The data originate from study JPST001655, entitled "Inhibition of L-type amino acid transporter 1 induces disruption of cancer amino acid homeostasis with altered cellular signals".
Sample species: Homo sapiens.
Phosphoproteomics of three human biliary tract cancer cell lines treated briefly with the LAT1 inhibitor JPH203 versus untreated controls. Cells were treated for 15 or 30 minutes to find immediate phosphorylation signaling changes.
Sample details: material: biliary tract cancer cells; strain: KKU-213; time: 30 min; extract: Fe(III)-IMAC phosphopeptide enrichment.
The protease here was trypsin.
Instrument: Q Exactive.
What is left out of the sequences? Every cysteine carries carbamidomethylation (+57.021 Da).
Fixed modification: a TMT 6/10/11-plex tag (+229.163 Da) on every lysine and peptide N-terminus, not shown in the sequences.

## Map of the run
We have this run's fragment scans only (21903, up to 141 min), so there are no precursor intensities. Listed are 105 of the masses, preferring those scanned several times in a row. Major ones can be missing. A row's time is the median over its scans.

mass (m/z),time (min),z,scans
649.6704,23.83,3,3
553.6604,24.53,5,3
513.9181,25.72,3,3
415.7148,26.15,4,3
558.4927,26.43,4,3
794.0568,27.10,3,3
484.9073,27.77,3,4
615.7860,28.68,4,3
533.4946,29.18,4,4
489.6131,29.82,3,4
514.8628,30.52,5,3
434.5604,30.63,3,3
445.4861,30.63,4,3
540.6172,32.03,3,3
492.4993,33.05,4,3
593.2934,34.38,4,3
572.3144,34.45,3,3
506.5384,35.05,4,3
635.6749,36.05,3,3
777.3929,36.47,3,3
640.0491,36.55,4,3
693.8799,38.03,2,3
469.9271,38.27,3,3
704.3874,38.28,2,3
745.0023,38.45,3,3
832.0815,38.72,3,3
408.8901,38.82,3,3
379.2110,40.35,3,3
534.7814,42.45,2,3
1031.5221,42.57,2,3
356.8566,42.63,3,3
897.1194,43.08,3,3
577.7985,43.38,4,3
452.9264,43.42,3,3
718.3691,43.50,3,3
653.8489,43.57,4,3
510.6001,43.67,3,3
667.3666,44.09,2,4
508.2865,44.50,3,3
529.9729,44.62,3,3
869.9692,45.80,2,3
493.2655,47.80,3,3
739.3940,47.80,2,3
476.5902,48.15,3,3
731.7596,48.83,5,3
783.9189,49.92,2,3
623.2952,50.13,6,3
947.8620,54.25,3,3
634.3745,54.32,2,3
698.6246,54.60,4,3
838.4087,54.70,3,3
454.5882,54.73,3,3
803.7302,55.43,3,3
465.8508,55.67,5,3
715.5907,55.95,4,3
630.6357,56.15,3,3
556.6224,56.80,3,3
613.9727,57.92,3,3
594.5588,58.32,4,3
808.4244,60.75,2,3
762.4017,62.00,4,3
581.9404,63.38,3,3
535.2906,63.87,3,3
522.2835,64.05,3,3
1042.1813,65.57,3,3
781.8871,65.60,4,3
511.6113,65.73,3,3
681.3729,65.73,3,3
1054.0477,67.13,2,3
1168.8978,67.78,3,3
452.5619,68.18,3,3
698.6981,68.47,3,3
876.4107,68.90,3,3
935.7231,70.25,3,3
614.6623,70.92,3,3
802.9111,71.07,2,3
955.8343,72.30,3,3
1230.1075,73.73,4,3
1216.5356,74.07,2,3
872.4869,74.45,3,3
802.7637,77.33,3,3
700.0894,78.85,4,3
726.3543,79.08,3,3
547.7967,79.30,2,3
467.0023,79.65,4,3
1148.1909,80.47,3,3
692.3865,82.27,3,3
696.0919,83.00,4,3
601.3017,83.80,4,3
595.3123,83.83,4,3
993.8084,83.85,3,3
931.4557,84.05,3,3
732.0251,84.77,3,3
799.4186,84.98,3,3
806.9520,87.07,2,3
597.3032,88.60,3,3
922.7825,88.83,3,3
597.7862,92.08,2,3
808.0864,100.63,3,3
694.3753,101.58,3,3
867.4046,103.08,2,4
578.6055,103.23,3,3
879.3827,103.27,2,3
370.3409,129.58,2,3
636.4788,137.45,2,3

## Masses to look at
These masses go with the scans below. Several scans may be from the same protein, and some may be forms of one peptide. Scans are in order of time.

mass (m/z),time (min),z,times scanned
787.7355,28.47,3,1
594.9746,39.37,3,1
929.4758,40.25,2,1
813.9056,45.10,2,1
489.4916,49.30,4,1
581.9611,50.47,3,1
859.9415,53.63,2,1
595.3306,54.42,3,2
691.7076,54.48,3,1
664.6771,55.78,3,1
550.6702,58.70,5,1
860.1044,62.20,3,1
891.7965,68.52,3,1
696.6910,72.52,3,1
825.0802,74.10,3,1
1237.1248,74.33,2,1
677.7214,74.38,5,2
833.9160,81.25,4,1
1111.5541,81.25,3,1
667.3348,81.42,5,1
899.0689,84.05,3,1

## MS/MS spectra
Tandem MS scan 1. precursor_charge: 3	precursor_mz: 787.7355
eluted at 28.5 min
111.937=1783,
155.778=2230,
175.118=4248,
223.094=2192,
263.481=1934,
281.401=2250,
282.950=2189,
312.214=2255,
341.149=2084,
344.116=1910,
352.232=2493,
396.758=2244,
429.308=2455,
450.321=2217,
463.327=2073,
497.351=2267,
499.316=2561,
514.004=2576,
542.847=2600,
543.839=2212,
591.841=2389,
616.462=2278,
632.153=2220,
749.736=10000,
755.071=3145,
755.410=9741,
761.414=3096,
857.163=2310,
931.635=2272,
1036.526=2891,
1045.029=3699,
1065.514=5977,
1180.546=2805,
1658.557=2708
Peaks accounted for: none
Shortlist: unassigned

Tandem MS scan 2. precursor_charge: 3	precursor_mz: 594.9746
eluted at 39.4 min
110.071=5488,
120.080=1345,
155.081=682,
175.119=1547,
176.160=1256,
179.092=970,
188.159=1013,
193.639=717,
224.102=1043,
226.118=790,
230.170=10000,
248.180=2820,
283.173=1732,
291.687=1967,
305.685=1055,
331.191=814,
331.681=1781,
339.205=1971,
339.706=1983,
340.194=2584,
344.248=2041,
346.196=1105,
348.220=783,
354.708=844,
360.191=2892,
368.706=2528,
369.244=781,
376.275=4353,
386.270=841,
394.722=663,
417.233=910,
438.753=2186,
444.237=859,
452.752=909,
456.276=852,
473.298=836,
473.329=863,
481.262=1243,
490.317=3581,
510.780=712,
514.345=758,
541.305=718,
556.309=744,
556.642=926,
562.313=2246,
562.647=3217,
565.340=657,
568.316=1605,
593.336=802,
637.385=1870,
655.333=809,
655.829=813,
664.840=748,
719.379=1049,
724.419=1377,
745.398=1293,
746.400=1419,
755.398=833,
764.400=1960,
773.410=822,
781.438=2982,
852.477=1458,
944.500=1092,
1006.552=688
Peaks accounted for: 376.275 = y1 | 490.317 = y2 | 637.385 = y3 | 724.419 = y4 | 781.438 = y5 | 852.477 = y6 | 1006.552 = y8 | 386.270 = b1 | 193.639 = b1^2 | 473.298 = b2 | 305.685 = b3^2 | 456.276 = b2-NH3 | 593.336 = b3-NH3 | 340.194 = b4-H3PO4^2 | 368.706 = b5-H3PO4^2 | 417.233 = b6-H3PO4^2 | 452.752 = b7-H3PO4^2 | 481.262 = b8-H3PO4^2 | 655.333 = b11-H3PO4^2 | 562.313 = parent-H3PO4^3 | 155.081 = internal GP | 226.118 = internal GPA | 110.071 = imm H | 120.080 = imm F | 230.170 = intact tag | 562.647 = parent-H3PO4^3 13C | 655.829 = b11-H3PO4^2 13C
Shortlist: {"RSHS(ph)GPAGSFNK": 0.99}

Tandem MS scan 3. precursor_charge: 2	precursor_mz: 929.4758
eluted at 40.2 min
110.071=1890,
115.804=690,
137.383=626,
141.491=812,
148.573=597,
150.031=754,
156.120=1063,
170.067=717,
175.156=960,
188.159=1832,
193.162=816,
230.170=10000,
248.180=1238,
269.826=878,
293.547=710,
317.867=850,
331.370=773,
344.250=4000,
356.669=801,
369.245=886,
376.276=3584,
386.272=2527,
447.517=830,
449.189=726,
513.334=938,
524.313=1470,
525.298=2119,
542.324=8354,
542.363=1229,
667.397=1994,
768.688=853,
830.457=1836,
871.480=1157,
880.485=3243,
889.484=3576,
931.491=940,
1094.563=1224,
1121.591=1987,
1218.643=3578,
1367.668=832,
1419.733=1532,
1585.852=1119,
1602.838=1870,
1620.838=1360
Peaks accounted for: 376.276 = y1 | 667.397 = y3 | 830.457 = y4 | 1121.591 = y7 | 1218.643 = y8 | 386.272 = b1 | 542.324 = b3-H3PO4 | 880.485 = parent-H3PO4^2 | 110.071 = imm H | 230.170 = intact tag
Shortlist: {"RSS(ph)PPGHYYQK": 0.95}

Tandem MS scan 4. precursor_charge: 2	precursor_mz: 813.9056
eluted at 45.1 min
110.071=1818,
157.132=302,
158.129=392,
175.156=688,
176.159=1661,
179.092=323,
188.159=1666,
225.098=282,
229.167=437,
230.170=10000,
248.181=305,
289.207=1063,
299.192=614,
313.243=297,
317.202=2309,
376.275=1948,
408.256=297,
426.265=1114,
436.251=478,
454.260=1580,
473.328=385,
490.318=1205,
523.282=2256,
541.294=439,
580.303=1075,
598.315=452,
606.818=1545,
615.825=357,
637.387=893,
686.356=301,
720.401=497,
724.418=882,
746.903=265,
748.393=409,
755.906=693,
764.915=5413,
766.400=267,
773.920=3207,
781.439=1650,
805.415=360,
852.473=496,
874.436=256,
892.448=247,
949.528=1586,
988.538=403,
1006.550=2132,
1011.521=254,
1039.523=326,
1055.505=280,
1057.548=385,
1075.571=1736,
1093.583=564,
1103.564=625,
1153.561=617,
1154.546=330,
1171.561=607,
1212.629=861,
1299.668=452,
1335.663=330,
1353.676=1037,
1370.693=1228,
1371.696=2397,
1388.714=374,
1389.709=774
Compared with scan 2, this peptide measures about 156.11 Da lighter. Shared peaks include that scan's y1, y2, y3, y4, y5, y6 and y8. Shifted by that mass: scan 2's b2 to 317.202 (b1 here).
Peaks accounted for: 376.275 = y1 | 490.318 = y2 | 637.387 = y3 | 724.418 = y4 | 781.439 = y5 | 852.473 = y6 | 949.528 = y7 | 1006.550 = y8 | 317.202 = b1 | 454.260 = b2 | 988.538 = y8-H2O | 1075.571 = y9-H3PO4 | 1212.629 = y10-H3PO4 | 606.818 = y10-H3PO4^2 | 436.251 = b2-H2O | 523.282 = b3-H3PO4 | 580.303 = b4-H3PO4 | 748.393 = b6-H3PO4 | 805.415 = b7-H3PO4 | 892.448 = b8-H3PO4 | 1039.523 = b9-H3PO4 | 1153.561 = b10-H3PO4 | 289.207 = a1 | 426.265 = a2 | 764.915 = parent-H3PO4^2 | 110.071 = imm H | 230.170 = intact tag
Shortlist: {"SHS(ph)GPAGSFNK": 0.99}

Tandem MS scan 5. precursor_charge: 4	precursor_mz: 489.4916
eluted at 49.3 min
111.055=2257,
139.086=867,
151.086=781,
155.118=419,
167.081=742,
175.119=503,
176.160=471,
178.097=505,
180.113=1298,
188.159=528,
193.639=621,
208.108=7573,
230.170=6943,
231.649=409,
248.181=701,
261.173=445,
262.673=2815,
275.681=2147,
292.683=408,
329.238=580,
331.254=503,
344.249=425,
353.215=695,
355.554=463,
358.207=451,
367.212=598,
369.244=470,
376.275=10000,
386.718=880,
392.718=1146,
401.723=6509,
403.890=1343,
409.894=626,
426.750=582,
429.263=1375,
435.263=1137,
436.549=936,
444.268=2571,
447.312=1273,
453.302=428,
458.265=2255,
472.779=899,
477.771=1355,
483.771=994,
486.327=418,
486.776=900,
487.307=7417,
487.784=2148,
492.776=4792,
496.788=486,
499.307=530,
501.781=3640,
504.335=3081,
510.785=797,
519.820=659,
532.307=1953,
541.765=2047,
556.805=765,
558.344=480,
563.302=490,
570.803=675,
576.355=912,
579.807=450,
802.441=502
Peaks accounted for: 376.275 = y1 | 504.335 = y2 | 193.639 = b1^2 | 367.212 = b4^2 | 486.327 = y2-H2O | 487.307 = y2-NH3 | 292.683 = y3-NH3^2 | 532.307 = b2-NH3 | 358.207 = b4-H2O^2 | 802.441 = b5-H3PO4 | 401.723 = b5-H3PO4^2 | 458.265 = b6-H3PO4^2 | 501.781 = b7-H3PO4^2 | 541.765 = b7-H2O^2 | 230.170 = intact tag
Shortlist: {"RYPSS(ph)ISSS(ph)PQK": 0.30, "RYPS(ph)SISSS(ph)PQK": 0.20, "RYPSS(ph)IS(ph)SSPQK": 0.20, "RYPS(ph)SIS(ph)SSPQK": 0.15}

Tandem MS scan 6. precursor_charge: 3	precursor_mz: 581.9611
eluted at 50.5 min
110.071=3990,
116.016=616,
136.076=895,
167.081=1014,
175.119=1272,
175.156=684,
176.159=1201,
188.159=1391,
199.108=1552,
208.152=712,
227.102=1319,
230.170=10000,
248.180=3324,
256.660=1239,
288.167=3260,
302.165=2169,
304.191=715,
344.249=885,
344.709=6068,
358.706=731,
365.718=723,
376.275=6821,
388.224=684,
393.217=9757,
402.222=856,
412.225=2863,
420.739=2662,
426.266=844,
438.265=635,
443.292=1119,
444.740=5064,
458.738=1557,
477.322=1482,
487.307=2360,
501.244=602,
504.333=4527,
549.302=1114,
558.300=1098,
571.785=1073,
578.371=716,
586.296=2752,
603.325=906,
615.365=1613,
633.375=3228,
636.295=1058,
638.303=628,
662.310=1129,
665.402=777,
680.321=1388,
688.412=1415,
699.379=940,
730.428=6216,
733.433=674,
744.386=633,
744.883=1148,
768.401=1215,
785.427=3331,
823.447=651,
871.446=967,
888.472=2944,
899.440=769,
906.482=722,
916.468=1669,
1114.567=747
Peaks accounted for: 376.275 = y1 | 504.333 = y2 | 633.375 = y3 | 730.428 = y4 | 365.718 = y4^2 | 443.292 = b2 | 603.325 = b3 | 302.165 = b3^2 | 358.706 = b4^2 | 487.307 = y2-NH3 | 615.365 = y3-H2O | 426.266 = b2-NH3 | 586.296 = b3-NH3 | 699.379 = b4-NH3 | 785.427 = b5-H3PO4 | 393.217 = b5-H3PO4^2 | 916.468 = b6-H3PO4 | 458.738 = b6-H3PO4^2 | 571.785 = b8-H3PO4^2 | 549.302 = parent-H3PO4^3 | 199.108 = internal PE-CO | 227.102 = internal PE | 230.170 = intact tag
Shortlist: {"RGCIS(ph)MPEQK": 0.99}

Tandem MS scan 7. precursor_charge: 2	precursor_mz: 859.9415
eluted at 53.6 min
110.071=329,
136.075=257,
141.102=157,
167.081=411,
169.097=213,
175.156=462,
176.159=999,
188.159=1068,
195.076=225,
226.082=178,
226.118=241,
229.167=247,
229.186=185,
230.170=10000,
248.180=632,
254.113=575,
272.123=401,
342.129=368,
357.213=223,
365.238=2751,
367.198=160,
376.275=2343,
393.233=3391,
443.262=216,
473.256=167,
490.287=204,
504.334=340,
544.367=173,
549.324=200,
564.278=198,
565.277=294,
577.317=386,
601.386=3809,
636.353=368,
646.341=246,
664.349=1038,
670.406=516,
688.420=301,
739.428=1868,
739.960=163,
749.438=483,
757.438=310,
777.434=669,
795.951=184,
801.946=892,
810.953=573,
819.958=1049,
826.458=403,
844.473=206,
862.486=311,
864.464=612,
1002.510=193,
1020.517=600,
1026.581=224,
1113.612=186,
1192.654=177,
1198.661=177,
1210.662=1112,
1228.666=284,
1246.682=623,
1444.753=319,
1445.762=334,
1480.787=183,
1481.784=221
Peaks accounted for: 376.275 = y1 | 504.334 = y2 | 601.386 = y3 | 393.233 = b1 | 490.287 = b2 | 577.317 = b3 | 664.349 = b4 | 777.434 = b5 | 864.464 = b6 | 670.406 = y4-H3PO4 | 757.438 = y5-H3PO4 | 844.473 = y6-H3PO4 | 1228.666 = y10-H3PO4 | 646.341 = b4-H2O | 1020.517 = b8-H3PO4 | 365.238 = a1 | 549.324 = a3 | 636.353 = a4 | 749.438 = a5 | 810.953 = parent-H3PO4^2 | 226.118 = internal PQ | 254.113 = internal PSS-H2O | 272.123 = internal PSS | 136.075 = imm Y | 230.170 = intact tag
Shortlist: {"YPSSISSS(ph)PQK": 0.60, "YPSSISS(ph)SPQK": 0.40}

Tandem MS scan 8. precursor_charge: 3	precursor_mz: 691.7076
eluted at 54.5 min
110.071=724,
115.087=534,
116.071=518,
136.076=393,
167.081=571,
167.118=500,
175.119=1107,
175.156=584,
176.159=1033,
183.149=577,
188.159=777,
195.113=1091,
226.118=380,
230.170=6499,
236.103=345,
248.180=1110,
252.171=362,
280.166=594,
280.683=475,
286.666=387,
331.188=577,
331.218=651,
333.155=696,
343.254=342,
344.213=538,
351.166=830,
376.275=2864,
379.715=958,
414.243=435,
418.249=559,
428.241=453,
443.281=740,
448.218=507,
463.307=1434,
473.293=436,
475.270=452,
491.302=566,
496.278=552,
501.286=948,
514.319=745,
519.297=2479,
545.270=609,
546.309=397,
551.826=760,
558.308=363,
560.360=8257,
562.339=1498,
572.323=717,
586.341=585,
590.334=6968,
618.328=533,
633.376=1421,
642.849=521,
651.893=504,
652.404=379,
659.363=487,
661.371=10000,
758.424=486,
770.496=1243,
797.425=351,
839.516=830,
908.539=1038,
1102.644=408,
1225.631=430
Peaks accounted for: 376.275 = y1 | 463.307 = y2 | 560.360 = y3 | 280.683 = y3^2 | 770.496 = y5 | 331.218 = b1 | 418.249 = b2 | 519.297 = b3 | 590.334 = b4 | 661.371 = b5 | 758.424 = b6 | 839.516 = y6-H3PO4 | 501.286 = b3-H2O | 572.323 = b4-H2O | 491.302 = a3 | 562.339 = a4 | 633.376 = a5 | 167.118 = internal PP-CO | 195.113 = internal PP | 230.170 = intact tag
Shortlist: {"TSTAAPPPPSS(ph)PLPSK": 0.90, "TSTAAPPPPS(ph)SPLPSK": 0.05}

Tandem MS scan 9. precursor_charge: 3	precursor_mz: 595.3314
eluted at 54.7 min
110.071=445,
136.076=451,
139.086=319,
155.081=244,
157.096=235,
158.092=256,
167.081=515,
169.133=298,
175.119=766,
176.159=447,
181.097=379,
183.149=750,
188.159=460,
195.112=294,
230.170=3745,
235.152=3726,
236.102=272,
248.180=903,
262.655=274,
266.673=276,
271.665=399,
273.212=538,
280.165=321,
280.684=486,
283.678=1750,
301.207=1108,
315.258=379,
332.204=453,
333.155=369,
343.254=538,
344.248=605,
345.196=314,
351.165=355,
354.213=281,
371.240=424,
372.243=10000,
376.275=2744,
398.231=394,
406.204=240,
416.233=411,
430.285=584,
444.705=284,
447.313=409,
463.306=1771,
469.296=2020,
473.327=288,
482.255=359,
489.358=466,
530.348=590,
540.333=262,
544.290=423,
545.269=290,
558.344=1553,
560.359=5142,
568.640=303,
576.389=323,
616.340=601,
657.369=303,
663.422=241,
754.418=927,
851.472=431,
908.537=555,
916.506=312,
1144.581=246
Against scan 8, this peptide measures about 289.13 Da lighter. Shared peaks include that scan's y1, y2, y3 and y3^2. Moved by the same mass: scan 8's b4 to 301.207 (b1 here), b5 to 372.243 (b2 here), b6 to 469.296 (b3 here).
Peaks accounted for: 376.275 = y1 | 463.306 = y2 | 560.359 = y3 | 280.684 = y3^2 | 301.207 = b1 | 372.243 = b2 | 469.296 = b3 | 916.506 = b8-H3PO4 | 273.212 = a1 | 344.248 = a2 | 195.112 = internal PP | 230.170 = intact tag
Shortlist: {"AAPPPPSS(ph)PLPSK": 0.85, "AAPPPPS(ph)SPLPSK": 0.15}

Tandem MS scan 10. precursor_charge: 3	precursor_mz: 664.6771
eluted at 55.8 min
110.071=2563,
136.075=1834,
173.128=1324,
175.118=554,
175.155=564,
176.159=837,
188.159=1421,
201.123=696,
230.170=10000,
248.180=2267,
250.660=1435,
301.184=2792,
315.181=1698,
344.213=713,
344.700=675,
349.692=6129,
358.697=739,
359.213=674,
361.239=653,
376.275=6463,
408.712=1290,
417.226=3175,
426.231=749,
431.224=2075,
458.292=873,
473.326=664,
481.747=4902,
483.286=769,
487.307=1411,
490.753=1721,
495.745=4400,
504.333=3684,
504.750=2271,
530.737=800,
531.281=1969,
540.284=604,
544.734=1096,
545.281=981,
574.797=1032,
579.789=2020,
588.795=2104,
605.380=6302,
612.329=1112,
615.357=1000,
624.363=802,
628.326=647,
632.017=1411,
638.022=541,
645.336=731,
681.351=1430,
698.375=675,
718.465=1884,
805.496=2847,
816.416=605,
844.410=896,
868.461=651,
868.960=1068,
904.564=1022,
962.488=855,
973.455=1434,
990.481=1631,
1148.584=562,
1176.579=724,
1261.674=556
Peaks accounted for: 376.275 = y1 | 504.333 = y2 | 605.380 = y3 | 718.465 = y4 | 805.496 = y5 | 904.564 = y6 | 344.213 = b1 | 250.660 = b2^2 | 315.181 = b3^2 | 544.734 = b6^2 | 487.307 = y2-NH3 | 483.286 = b2-NH3 | 612.329 = b3-NH3 | 698.375 = b4-H3PO4 | 349.692 = b4-H3PO4^2 | 431.224 = b5-H3PO4^2 | 990.481 = b6-H3PO4 | 495.745 = b6-H3PO4^2 | 545.281 = b7-H3PO4^2 | 1176.579 = b8-H3PO4 | 588.795 = b8-H3PO4^2 | 645.336 = b9-H3PO4^2 | 632.017 = parent-H3PO4^3 | 173.128 = internal SL-CO | 201.123 = internal SL | 136.075 = imm Y | 230.170 = intact tag
Shortlist: {"NRES(ph)YEVSLTQK": 0.99}

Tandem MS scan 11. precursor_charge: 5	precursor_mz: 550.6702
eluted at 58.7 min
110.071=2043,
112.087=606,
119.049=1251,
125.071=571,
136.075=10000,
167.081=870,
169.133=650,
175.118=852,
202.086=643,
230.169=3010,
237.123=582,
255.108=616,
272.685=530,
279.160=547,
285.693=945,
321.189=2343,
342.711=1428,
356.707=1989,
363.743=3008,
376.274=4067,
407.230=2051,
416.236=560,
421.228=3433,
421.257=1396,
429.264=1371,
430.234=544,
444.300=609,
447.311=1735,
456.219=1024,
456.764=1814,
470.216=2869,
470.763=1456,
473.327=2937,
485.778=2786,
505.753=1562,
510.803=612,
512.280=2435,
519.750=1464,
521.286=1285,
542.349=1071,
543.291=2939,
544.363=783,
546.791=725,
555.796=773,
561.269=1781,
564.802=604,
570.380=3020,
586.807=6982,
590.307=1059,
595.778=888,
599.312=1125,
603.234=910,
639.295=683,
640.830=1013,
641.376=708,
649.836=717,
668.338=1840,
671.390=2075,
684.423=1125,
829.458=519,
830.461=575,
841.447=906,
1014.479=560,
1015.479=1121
Peaks accounted for: 376.274 = y1 | 473.327 = y2 | 570.380 = y3 | 285.693 = y3^2 | 363.743 = y4^2 | 421.257 = y5^2 | 485.778 = y6^2 | 543.291 = y7^2 | 586.807 = y8^2 | 668.338 = y9^2 | 470.216 = b5^2 | 519.750 = b6^2 | 321.189 = b3-H3PO4^2 | 356.707 = b4-H3PO4^2 | 841.447 = b5-H3PO4 | 421.228 = b5-H3PO4^2 | 470.763 = b6-H3PO4^2 | 521.286 = b7-H3PO4^2 | 561.269 = b7-H2O^2 | 564.802 = b8-H3PO4^2 | 112.087 = imm R-NH3 | 136.075 = imm Y | 230.169 = intact tag
Shortlist: {"RWS(ph)AEVTSSTYSDEDRPPK": 0.99}

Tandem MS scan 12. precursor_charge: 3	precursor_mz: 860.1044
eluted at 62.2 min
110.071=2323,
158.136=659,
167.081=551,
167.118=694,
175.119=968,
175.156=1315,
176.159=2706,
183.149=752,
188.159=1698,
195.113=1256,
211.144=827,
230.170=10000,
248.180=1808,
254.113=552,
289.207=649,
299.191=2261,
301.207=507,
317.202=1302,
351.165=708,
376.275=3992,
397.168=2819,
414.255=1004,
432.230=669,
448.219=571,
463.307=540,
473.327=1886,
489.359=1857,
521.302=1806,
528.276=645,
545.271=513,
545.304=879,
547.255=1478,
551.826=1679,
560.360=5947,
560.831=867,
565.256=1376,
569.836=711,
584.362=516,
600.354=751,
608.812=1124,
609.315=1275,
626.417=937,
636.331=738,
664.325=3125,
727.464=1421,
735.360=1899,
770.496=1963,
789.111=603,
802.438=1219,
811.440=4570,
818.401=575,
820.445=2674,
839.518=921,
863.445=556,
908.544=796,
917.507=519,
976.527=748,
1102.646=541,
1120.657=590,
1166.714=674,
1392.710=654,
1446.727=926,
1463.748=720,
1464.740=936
Peaks accounted for: 376.275 = y1 | 463.307 = y2 | 560.360 = y3 | 770.496 = y5 | 397.168 = b1 | 565.256 = b3 | 664.325 = b4 | 735.360 = b5 | 839.518 = y6-H3PO4 | 1120.657 = y9-H3PO4 | 560.831 = y9-H3PO4^2 | 818.401 = b6-H2O | 636.331 = a4 | 230.170 = intact tag
Shortlist: {"S(ph)PAVATSTAAPPPPSS(ph)PLPSK": 0.40, "S(ph)PAVAT(ph)STAAPPPPSSPLPSK": 0.30, "S(ph)PAVATS(ph)TAAPPPPSSPLPSK": 0.15, "S(ph)PAVATST(ph)AAPPPPSSPLPSK": 0.10}

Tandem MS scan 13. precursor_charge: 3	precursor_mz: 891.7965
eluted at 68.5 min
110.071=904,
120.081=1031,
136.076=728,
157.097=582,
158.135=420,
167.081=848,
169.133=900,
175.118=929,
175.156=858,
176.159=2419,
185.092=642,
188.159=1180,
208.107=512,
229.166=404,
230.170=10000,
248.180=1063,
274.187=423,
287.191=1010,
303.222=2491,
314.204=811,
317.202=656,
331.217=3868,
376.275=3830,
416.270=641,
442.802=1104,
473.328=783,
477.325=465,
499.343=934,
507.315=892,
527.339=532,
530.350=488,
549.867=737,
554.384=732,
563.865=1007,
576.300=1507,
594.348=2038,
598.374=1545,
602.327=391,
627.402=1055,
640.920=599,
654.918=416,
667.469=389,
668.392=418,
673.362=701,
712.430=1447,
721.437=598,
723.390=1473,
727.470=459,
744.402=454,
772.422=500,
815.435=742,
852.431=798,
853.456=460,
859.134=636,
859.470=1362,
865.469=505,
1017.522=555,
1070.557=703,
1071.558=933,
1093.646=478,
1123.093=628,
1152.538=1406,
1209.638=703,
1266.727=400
Peaks accounted for: 376.275 = y1 | 507.315 = y2 | 594.348 = y3 | 723.390 = y4 | 852.431 = y5 | 1152.538 = y8 | 331.217 = b1 | 527.339 = b3 | 442.802 = b4^2 | 499.343 = b5^2 | 563.865 = b6^2 | 1123.093 = y16-H3PO4^2 | 598.374 = b7-H3PO4^2 | 654.918 = b8-H3PO4^2 | 712.430 = b9-H3PO4^2 | 303.222 = a1 | 859.134 = parent-H3PO4^3 | 554.384 = internal PVK | 667.469 = internal PVKL | 230.170 = intact tag | 859.470 = parent-H3PO4^3 13C
Shortlist: {"TPVKLES(ph)IDGNEEESMK": 0.99}

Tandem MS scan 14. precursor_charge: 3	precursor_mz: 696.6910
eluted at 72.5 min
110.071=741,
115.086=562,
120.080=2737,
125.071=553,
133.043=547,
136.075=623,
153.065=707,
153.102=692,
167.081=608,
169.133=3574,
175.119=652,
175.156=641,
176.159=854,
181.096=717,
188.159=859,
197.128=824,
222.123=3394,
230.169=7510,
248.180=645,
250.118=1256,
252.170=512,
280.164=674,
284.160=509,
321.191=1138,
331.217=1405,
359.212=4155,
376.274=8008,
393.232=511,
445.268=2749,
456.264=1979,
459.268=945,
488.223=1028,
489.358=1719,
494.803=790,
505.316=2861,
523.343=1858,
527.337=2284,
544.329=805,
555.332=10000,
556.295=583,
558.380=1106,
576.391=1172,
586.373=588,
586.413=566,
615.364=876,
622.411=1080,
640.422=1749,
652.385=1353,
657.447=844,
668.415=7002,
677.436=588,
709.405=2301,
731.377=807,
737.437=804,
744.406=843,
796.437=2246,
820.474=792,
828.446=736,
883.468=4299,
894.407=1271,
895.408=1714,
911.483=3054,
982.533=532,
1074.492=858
Peaks accounted for: 376.274 = y1 | 505.316 = y2 | 652.385 = y3 | 709.405 = y4 | 796.437 = y5 | 883.468 = y6 | 982.533 = y7 | 359.212 = b1 | 456.264 = b2 | 555.332 = b3 | 668.415 = b4 | 828.446 = b5 | 911.483 = b6-H3PO4 | 331.217 = a1 | 527.337 = a3 | 640.422 = a4 | 169.133 = internal PV-CO | 197.128 = internal PV | 284.160 = internal PVS | 120.080 = imm F | 133.043 = imm C(cam) | 230.169 = intact tag
Shortlist: {"EPVICT(ph)PVSSGFEK": 0.99}

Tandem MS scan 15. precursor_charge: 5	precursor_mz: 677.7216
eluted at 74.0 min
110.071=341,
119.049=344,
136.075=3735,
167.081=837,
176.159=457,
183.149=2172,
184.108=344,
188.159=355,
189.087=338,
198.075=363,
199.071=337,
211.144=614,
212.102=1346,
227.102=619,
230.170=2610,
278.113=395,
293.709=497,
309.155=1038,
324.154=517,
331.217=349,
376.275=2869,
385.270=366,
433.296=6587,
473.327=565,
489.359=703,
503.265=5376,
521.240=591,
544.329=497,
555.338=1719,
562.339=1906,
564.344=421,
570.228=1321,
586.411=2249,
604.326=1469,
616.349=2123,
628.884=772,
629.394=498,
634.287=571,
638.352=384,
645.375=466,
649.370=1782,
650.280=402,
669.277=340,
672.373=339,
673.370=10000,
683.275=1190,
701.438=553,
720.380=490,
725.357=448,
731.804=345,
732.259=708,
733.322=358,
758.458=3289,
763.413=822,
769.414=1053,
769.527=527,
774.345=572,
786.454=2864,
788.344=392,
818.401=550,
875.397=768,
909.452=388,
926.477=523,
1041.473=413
Peaks accounted for: 376.275 = y1 | 433.296 = y2 | 562.339 = y3 | 649.370 = y4 | 763.413 = y5 | 926.477 = y6 | 331.217 = b1 | 503.265 = b3 | 616.349 = b4 | 673.370 = b5 | 786.454 = b6 | 544.329 = y3-H2O | 909.452 = y6-NH3 | 645.375 = a5 | 758.458 = a6 | 183.149 = internal IP-CO | 184.108 = internal PN-CO | 211.144 = internal IP | 212.102 = internal PN | 227.102 = internal PE | 278.113 = internal YN | 309.155 = internal PPN | 324.154 = internal PEP | 650.280 = internal PPNPED | 136.075 = imm Y | 230.170 = intact tag
Shortlist: {"TGDLGIPPNPEDRS(ph)PS(ph)PEPIYNSEGK": 0.90}

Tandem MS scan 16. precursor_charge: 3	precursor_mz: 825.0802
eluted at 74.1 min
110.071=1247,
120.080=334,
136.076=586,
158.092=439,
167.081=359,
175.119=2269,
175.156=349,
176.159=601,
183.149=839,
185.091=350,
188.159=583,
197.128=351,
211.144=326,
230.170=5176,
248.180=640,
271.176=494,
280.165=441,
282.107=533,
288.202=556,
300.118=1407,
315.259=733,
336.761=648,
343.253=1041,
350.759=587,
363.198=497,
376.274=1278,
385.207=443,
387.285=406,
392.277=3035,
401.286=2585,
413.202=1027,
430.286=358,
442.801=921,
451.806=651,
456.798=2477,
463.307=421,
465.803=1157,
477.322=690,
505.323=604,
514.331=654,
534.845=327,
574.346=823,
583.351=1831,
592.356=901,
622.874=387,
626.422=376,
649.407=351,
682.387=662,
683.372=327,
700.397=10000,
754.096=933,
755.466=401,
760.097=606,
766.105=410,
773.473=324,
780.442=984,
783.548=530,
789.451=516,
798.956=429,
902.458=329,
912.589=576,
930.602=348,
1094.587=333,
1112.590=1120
Peaks accounted for: 175.119 = y1 | 288.202 = y2 | 401.286 = y3 | 700.397 = y6 | 902.458 = y8 | 1112.590 = y10 | 343.253 = b1 | 350.759 = b2^2 | 158.092 = y1-NH3 | 271.176 = y2-NH3 | 682.387 = y6-H2O | 683.372 = y6-NH3 | 1094.587 = y10-H2O | 783.548 = b3-H3PO4 | 392.277 = b3-H3PO4^2 | 912.589 = b4-H3PO4 | 456.798 = b4-H3PO4^2 | 505.323 = b5-H3PO4^2 | 315.259 = a1 | 167.081 = internal PS-H2O | 183.149 = internal PL-CO | 185.091 = internal PS | 211.144 = internal PL | 282.107 = internal SDP-H2O | 300.118 = internal SDP | 413.202 = internal PLSD | 230.170 = intact tag
Shortlist: {"IKT(ph)EPSS(ph)PLSDPSDIIR": 0.65, "IKTEPS(ph)S(ph)PLSDPSDIIR": 0.10, "IKT(ph)EPS(ph)SPLSDPSDIIR": 0.10}

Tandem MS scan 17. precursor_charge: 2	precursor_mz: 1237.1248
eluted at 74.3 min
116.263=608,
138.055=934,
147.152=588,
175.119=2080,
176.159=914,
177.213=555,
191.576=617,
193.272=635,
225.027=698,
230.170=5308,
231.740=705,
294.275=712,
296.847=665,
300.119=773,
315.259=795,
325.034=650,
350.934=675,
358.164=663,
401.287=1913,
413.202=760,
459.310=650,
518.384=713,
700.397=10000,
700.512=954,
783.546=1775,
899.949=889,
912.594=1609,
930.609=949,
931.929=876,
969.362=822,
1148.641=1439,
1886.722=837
Peaks accounted for: 175.119 = y1 | 401.287 = y3 | 700.397 = y6 | 700.512 = b2 | 930.609 = b4 | 783.546 = b3-H2O | 912.594 = b4-H2O | 315.259 = a1 | 300.119 = internal DPS | 413.202 = internal PSDI | 459.310 = internal KT | 230.170 = intact tag
Shortlist: {"IKTEPSS(ph)PLS(ph)DPSDIIR": 0.30, "IKTEPS(ph)S(ph)PLSDPSDIIR": 0.25, "IKTEPS(ph)SPLS(ph)DPSDIIR": 0.20, "IKT(ph)EPSS(ph)PLSDPSDIIR": 0.05}

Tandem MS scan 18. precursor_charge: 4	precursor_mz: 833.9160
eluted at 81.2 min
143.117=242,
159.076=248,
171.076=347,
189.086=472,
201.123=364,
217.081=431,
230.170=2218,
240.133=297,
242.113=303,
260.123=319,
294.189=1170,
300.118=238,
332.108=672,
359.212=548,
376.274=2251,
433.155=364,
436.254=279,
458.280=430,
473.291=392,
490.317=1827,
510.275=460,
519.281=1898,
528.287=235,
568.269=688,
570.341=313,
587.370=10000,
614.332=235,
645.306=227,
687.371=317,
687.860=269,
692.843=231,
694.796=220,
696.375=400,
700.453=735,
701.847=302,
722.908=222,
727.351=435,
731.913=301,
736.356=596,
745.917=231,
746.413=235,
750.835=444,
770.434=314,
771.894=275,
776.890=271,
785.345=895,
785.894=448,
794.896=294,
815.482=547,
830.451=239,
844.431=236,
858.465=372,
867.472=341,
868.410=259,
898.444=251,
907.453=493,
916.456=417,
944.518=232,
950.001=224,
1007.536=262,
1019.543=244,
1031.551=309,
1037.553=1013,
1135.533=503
Peaks accounted for: 376.274 = y1 | 490.317 = y2 | 587.370 = y3 | 294.189 = y3^2 | 700.453 = y4 | 815.482 = y5 | 944.518 = y6 | 1031.551 = y7 | 359.212 = b1 | 458.280 = b2 | 868.410 = b5 | 750.835 = b11^2 | 473.291 = y2-NH3 | 570.341 = y3-NH3 | 614.332 = b4-H3PO4 | 770.434 = b5-H3PO4 | 1135.533 = b8-H3PO4 | 568.269 = b8-H3PO4^2 | 645.306 = b10-H3PO4^2 | 701.847 = b11-H3PO4^2 | 785.345 = b12-H2O^2 | 794.896 = b13-H3PO4^2 | 844.431 = b14-H3PO4^2 | 916.456 = b16-H3PO4^2 | 159.076 = internal SA | 171.076 = internal TS-H2O | 189.086 = internal TS | 201.123 = internal LS | 217.081 = internal SE | 242.113 = internal SAT-H2O | 260.123 = internal SAT | 332.108 = internal SED | 433.155 = internal TSED | 230.170 = intact tag
Shortlist: {"EVSS(ph)RPST(ph)PGLSVVSGISATSEDIPNK": 0.30, "EVS(ph)SRPST(ph)PGLSVVSGISATSEDIPNK": 0.30, "EVSS(ph)RPS(ph)TPGLSVVSGISATSEDIPNK": 0.15, "EVS(ph)SRPS(ph)TPGLSVVSGISATSEDIPNK": 0.15}

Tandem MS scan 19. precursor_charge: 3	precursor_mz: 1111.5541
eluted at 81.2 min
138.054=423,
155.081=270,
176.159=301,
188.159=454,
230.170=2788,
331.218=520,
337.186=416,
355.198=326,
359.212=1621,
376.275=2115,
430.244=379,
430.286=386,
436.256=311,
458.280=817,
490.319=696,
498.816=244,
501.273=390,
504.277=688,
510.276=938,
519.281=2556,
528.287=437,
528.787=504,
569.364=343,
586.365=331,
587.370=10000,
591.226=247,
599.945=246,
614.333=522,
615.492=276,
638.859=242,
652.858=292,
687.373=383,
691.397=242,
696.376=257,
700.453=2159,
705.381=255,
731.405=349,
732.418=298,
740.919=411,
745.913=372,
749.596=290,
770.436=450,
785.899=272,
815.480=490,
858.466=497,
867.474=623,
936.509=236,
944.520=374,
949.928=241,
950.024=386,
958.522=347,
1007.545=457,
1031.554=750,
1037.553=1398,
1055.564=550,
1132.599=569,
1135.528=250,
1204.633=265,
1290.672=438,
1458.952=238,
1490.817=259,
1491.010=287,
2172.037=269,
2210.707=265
Peaks accounted for: 376.275 = y1 | 490.319 = y2 | 587.370 = y3 | 700.453 = y4 | 815.480 = y5 | 944.520 = y6 | 1031.554 = y7 | 1132.599 = y8 | 1290.672 = y10 | 359.212 = b1 | 458.280 = b2 | 614.333 = b4-H3PO4 | 770.436 = b5-H3PO4 | 1055.564 = b8-H3PO4 | 1135.528 = b8-H2O | 528.287 = b8-H3PO4^2 | 705.381 = b12-H3PO4^2 | 331.218 = a1 | 430.286 = a2 | 155.081 = internal PG | 355.198 = internal PGLS | 230.170 = intact tag | 528.787 = b8-H3PO4^2 13C
Shortlist: {"EVSS(ph)RPSTPGLSVVS(ph)GISATSEDIPNK": 0.45, "EVS(ph)SRPSTPGLSVVS(ph)GISATSEDIPNK": 0.20, "EVSSRPST(ph)PGLSVVS(ph)GISATSEDIPNK": 0.20, "EVSSRPS(ph)TPGLSVVS(ph)GISATSEDIPNK": 0.05}

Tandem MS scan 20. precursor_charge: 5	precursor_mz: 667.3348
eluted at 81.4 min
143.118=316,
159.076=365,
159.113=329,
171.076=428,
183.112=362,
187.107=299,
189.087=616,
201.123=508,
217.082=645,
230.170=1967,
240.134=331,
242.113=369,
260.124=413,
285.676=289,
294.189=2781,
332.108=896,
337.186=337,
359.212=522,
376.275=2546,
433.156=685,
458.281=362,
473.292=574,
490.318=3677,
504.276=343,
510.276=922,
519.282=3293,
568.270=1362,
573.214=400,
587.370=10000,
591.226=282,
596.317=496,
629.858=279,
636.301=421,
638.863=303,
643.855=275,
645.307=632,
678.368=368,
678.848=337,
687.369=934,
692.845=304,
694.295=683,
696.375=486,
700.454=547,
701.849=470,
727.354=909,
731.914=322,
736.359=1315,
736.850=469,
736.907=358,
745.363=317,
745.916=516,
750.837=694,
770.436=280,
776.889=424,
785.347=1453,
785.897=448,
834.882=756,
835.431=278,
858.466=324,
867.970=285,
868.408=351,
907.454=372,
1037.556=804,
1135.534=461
Peaks accounted for: 376.275 = y1 | 490.318 = y2 | 587.370 = y3 | 294.189 = y3^2 | 700.454 = y4 | 359.212 = b1 | 458.281 = b2 | 868.408 = b5 | 694.295 = b10^2 | 750.837 = b11^2 | 473.292 = y2-NH3 | 285.676 = y3-NH3^2 | 770.436 = b5-H3PO4 | 1135.534 = b8-H3PO4 | 568.270 = b8-H3PO4^2 | 645.307 = b10-H3PO4^2 | 701.849 = b11-H3PO4^2 | 745.363 = b12-H3PO4^2 | 785.347 = b12-H2O^2 | 834.882 = b13-H2O^2 | 159.076 = internal SA | 159.113 = internal SV-CO | 171.076 = internal TS-H2O | 183.112 = internal LS-H2O | 187.107 = internal SV | 189.087 = internal TS | 201.123 = internal LS | 217.082 = internal SE | 242.113 = internal SAT-H2O | 260.124 = internal SAT | 332.108 = internal SED | 433.156 = internal TSED | 230.170 = intact tag
Shortlist: {"EVS(ph)SRPST(ph)PGLSVVSGISATSEDIPNK": 0.35, "EVSS(ph)RPST(ph)PGLSVVSGISATSEDIPNK": 0.20, "EVS(ph)SRPS(ph)TPGLSVVSGISATSEDIPNK": 0.15, "EVSS(ph)RPS(ph)TPGLSVVSGISATSEDIPNK": 0.10}

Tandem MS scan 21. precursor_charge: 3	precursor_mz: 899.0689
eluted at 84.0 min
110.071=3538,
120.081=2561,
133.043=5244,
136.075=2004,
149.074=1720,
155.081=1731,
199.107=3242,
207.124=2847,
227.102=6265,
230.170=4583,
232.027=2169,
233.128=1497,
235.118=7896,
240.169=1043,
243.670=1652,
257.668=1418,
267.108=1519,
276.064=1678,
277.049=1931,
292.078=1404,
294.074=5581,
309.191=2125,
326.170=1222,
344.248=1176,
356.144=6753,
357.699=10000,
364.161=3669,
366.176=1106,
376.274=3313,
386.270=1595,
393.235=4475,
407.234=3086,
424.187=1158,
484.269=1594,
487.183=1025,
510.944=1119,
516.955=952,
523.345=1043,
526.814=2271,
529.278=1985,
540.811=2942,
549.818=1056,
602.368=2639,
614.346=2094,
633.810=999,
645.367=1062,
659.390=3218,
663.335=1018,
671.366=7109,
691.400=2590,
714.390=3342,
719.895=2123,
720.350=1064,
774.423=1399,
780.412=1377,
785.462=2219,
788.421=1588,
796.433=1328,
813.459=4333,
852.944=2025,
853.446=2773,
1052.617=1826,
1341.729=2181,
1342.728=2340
Peaks accounted for: 294.074 = y2 | 386.270 = b1 | 257.668 = b2^2 | 645.367 = b3 | 663.335 = b9^2 | 720.350 = b10^2 | 276.064 = y2-H2O | 714.390 = b4-H3PO4 | 357.699 = b4-H3PO4^2 | 813.459 = b5-H3PO4 | 407.234 = b5-H3PO4^2 | 484.269 = b7-H3PO4^2 | 540.811 = b8-H3PO4^2 | 614.346 = b9-H3PO4^2 | 1341.729 = b10-H3PO4 | 671.366 = b10-H3PO4^2 | 719.895 = b11-H3PO4^2 | 788.421 = b12-H3PO4^2 | 852.944 = b13-H3PO4^2 | 356.144 = internal PEE | 364.161 = internal PHE | 487.183 = internal PEEM | 529.278 = internal PGIFN | 110.071 = imm H | 120.081 = imm F | 133.043 = imm C(cam) | 230.170 = intact tag | 853.446 = b13-H3PO4^2 13C | 1342.728 = b10-H3PO4 13C
Shortlist: {"RQMS(ph)VPGIFNPHEIPEEMCD": 0.99}

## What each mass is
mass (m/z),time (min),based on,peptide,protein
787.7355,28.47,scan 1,unknown,-
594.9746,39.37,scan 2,RSHS(ph)GPAGSFNK,ERRFI1
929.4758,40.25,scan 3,RSS(ph)PPGHYYQK,OCIAD1
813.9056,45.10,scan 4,SHS(ph)GPAGSFNK,ERRFI1
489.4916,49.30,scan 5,RYPSS(ph)ISSS(ph)PQK (site uncertain),UBAP2L
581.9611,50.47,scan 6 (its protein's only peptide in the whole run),RGCIS(ph)MPEQK,NCOA4 (rests on one peptide)
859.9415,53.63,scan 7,YPSSISSS(ph)PQK (site uncertain),UBAP2L
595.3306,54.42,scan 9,AAPPPPSS(ph)PLPSK (site uncertain),UBAP2L
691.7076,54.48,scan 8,TSTAAPPPPSS(ph)PLPSK (site uncertain),UBAP2L
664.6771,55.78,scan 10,NRES(ph)YEVSLTQK,OCIAD1
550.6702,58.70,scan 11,RWS(ph)AEVTSSTYSDEDRPPK,ERRFI1
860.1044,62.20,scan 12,S(ph)PAVATSTAAPPPPSS(ph)PLPSK (site uncertain),UBAP2L
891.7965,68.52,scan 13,TPVKLES(ph)IDGNEEESMK,GEMIN5
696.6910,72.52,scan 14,EPVICT(ph)PVSSGFEK,GEMIN5
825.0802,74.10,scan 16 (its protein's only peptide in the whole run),IKT(ph)EPSS(ph)PLSDPSDIIR (site uncertain),ZBTB21 (rests on one peptide)
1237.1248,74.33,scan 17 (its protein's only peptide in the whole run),IKTEPSS(ph)PLS(ph)DPSDIIR (site uncertain),ZBTB21 (rests on one peptide)
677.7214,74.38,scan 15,TGDLGIPPNPEDRS(ph)PS(ph)PEPIYNSEGK,SF1 (or a close relative)
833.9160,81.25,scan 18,EVSS(ph)RPST(ph)PGLSVVSGISATSEDIPNK (site uncertain),GAPVD1
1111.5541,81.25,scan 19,EVSS(ph)RPSTPGLSVVS(ph)GISATSEDIPNK (site uncertain),GAPVD1
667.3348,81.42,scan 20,EVS(ph)SRPST(ph)PGLSVVSGISATSEDIPNK (site uncertain),GAPVD1
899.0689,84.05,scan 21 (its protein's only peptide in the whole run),RQMS(ph)VPGIFNPHEIPEEMCD,XPO1 (rests on one peptide)

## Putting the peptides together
- Scans 2, 4 and 11: 3 peptides of ERBB receptor feedback inhibitor 1 (ERRFI1, Q9UJM3). These scans cover residues 248-259 and 300-318 of its 462 residues.
- Scans 3 and 10: 2 peptides of OCIA domain-containing protein 1 (OCIAD1, Q9NX40). These scans cover residues 121-131 and 206-217 of its 245 residues.
- Scans 5, 7, 8, 9 and 12: 5 peptides of Ubiquitin-associated protein 2-like (UBAP2L, Q14157). These scans cover residues 439-459 and 601-612 of its 1087 residues.
- Scans 13 and 14: 2 peptides of Gem-associated protein 5 (GEMIN5, Q8TEQ6). These scans cover residues 751-767 and 802-815 of its 1508 residues.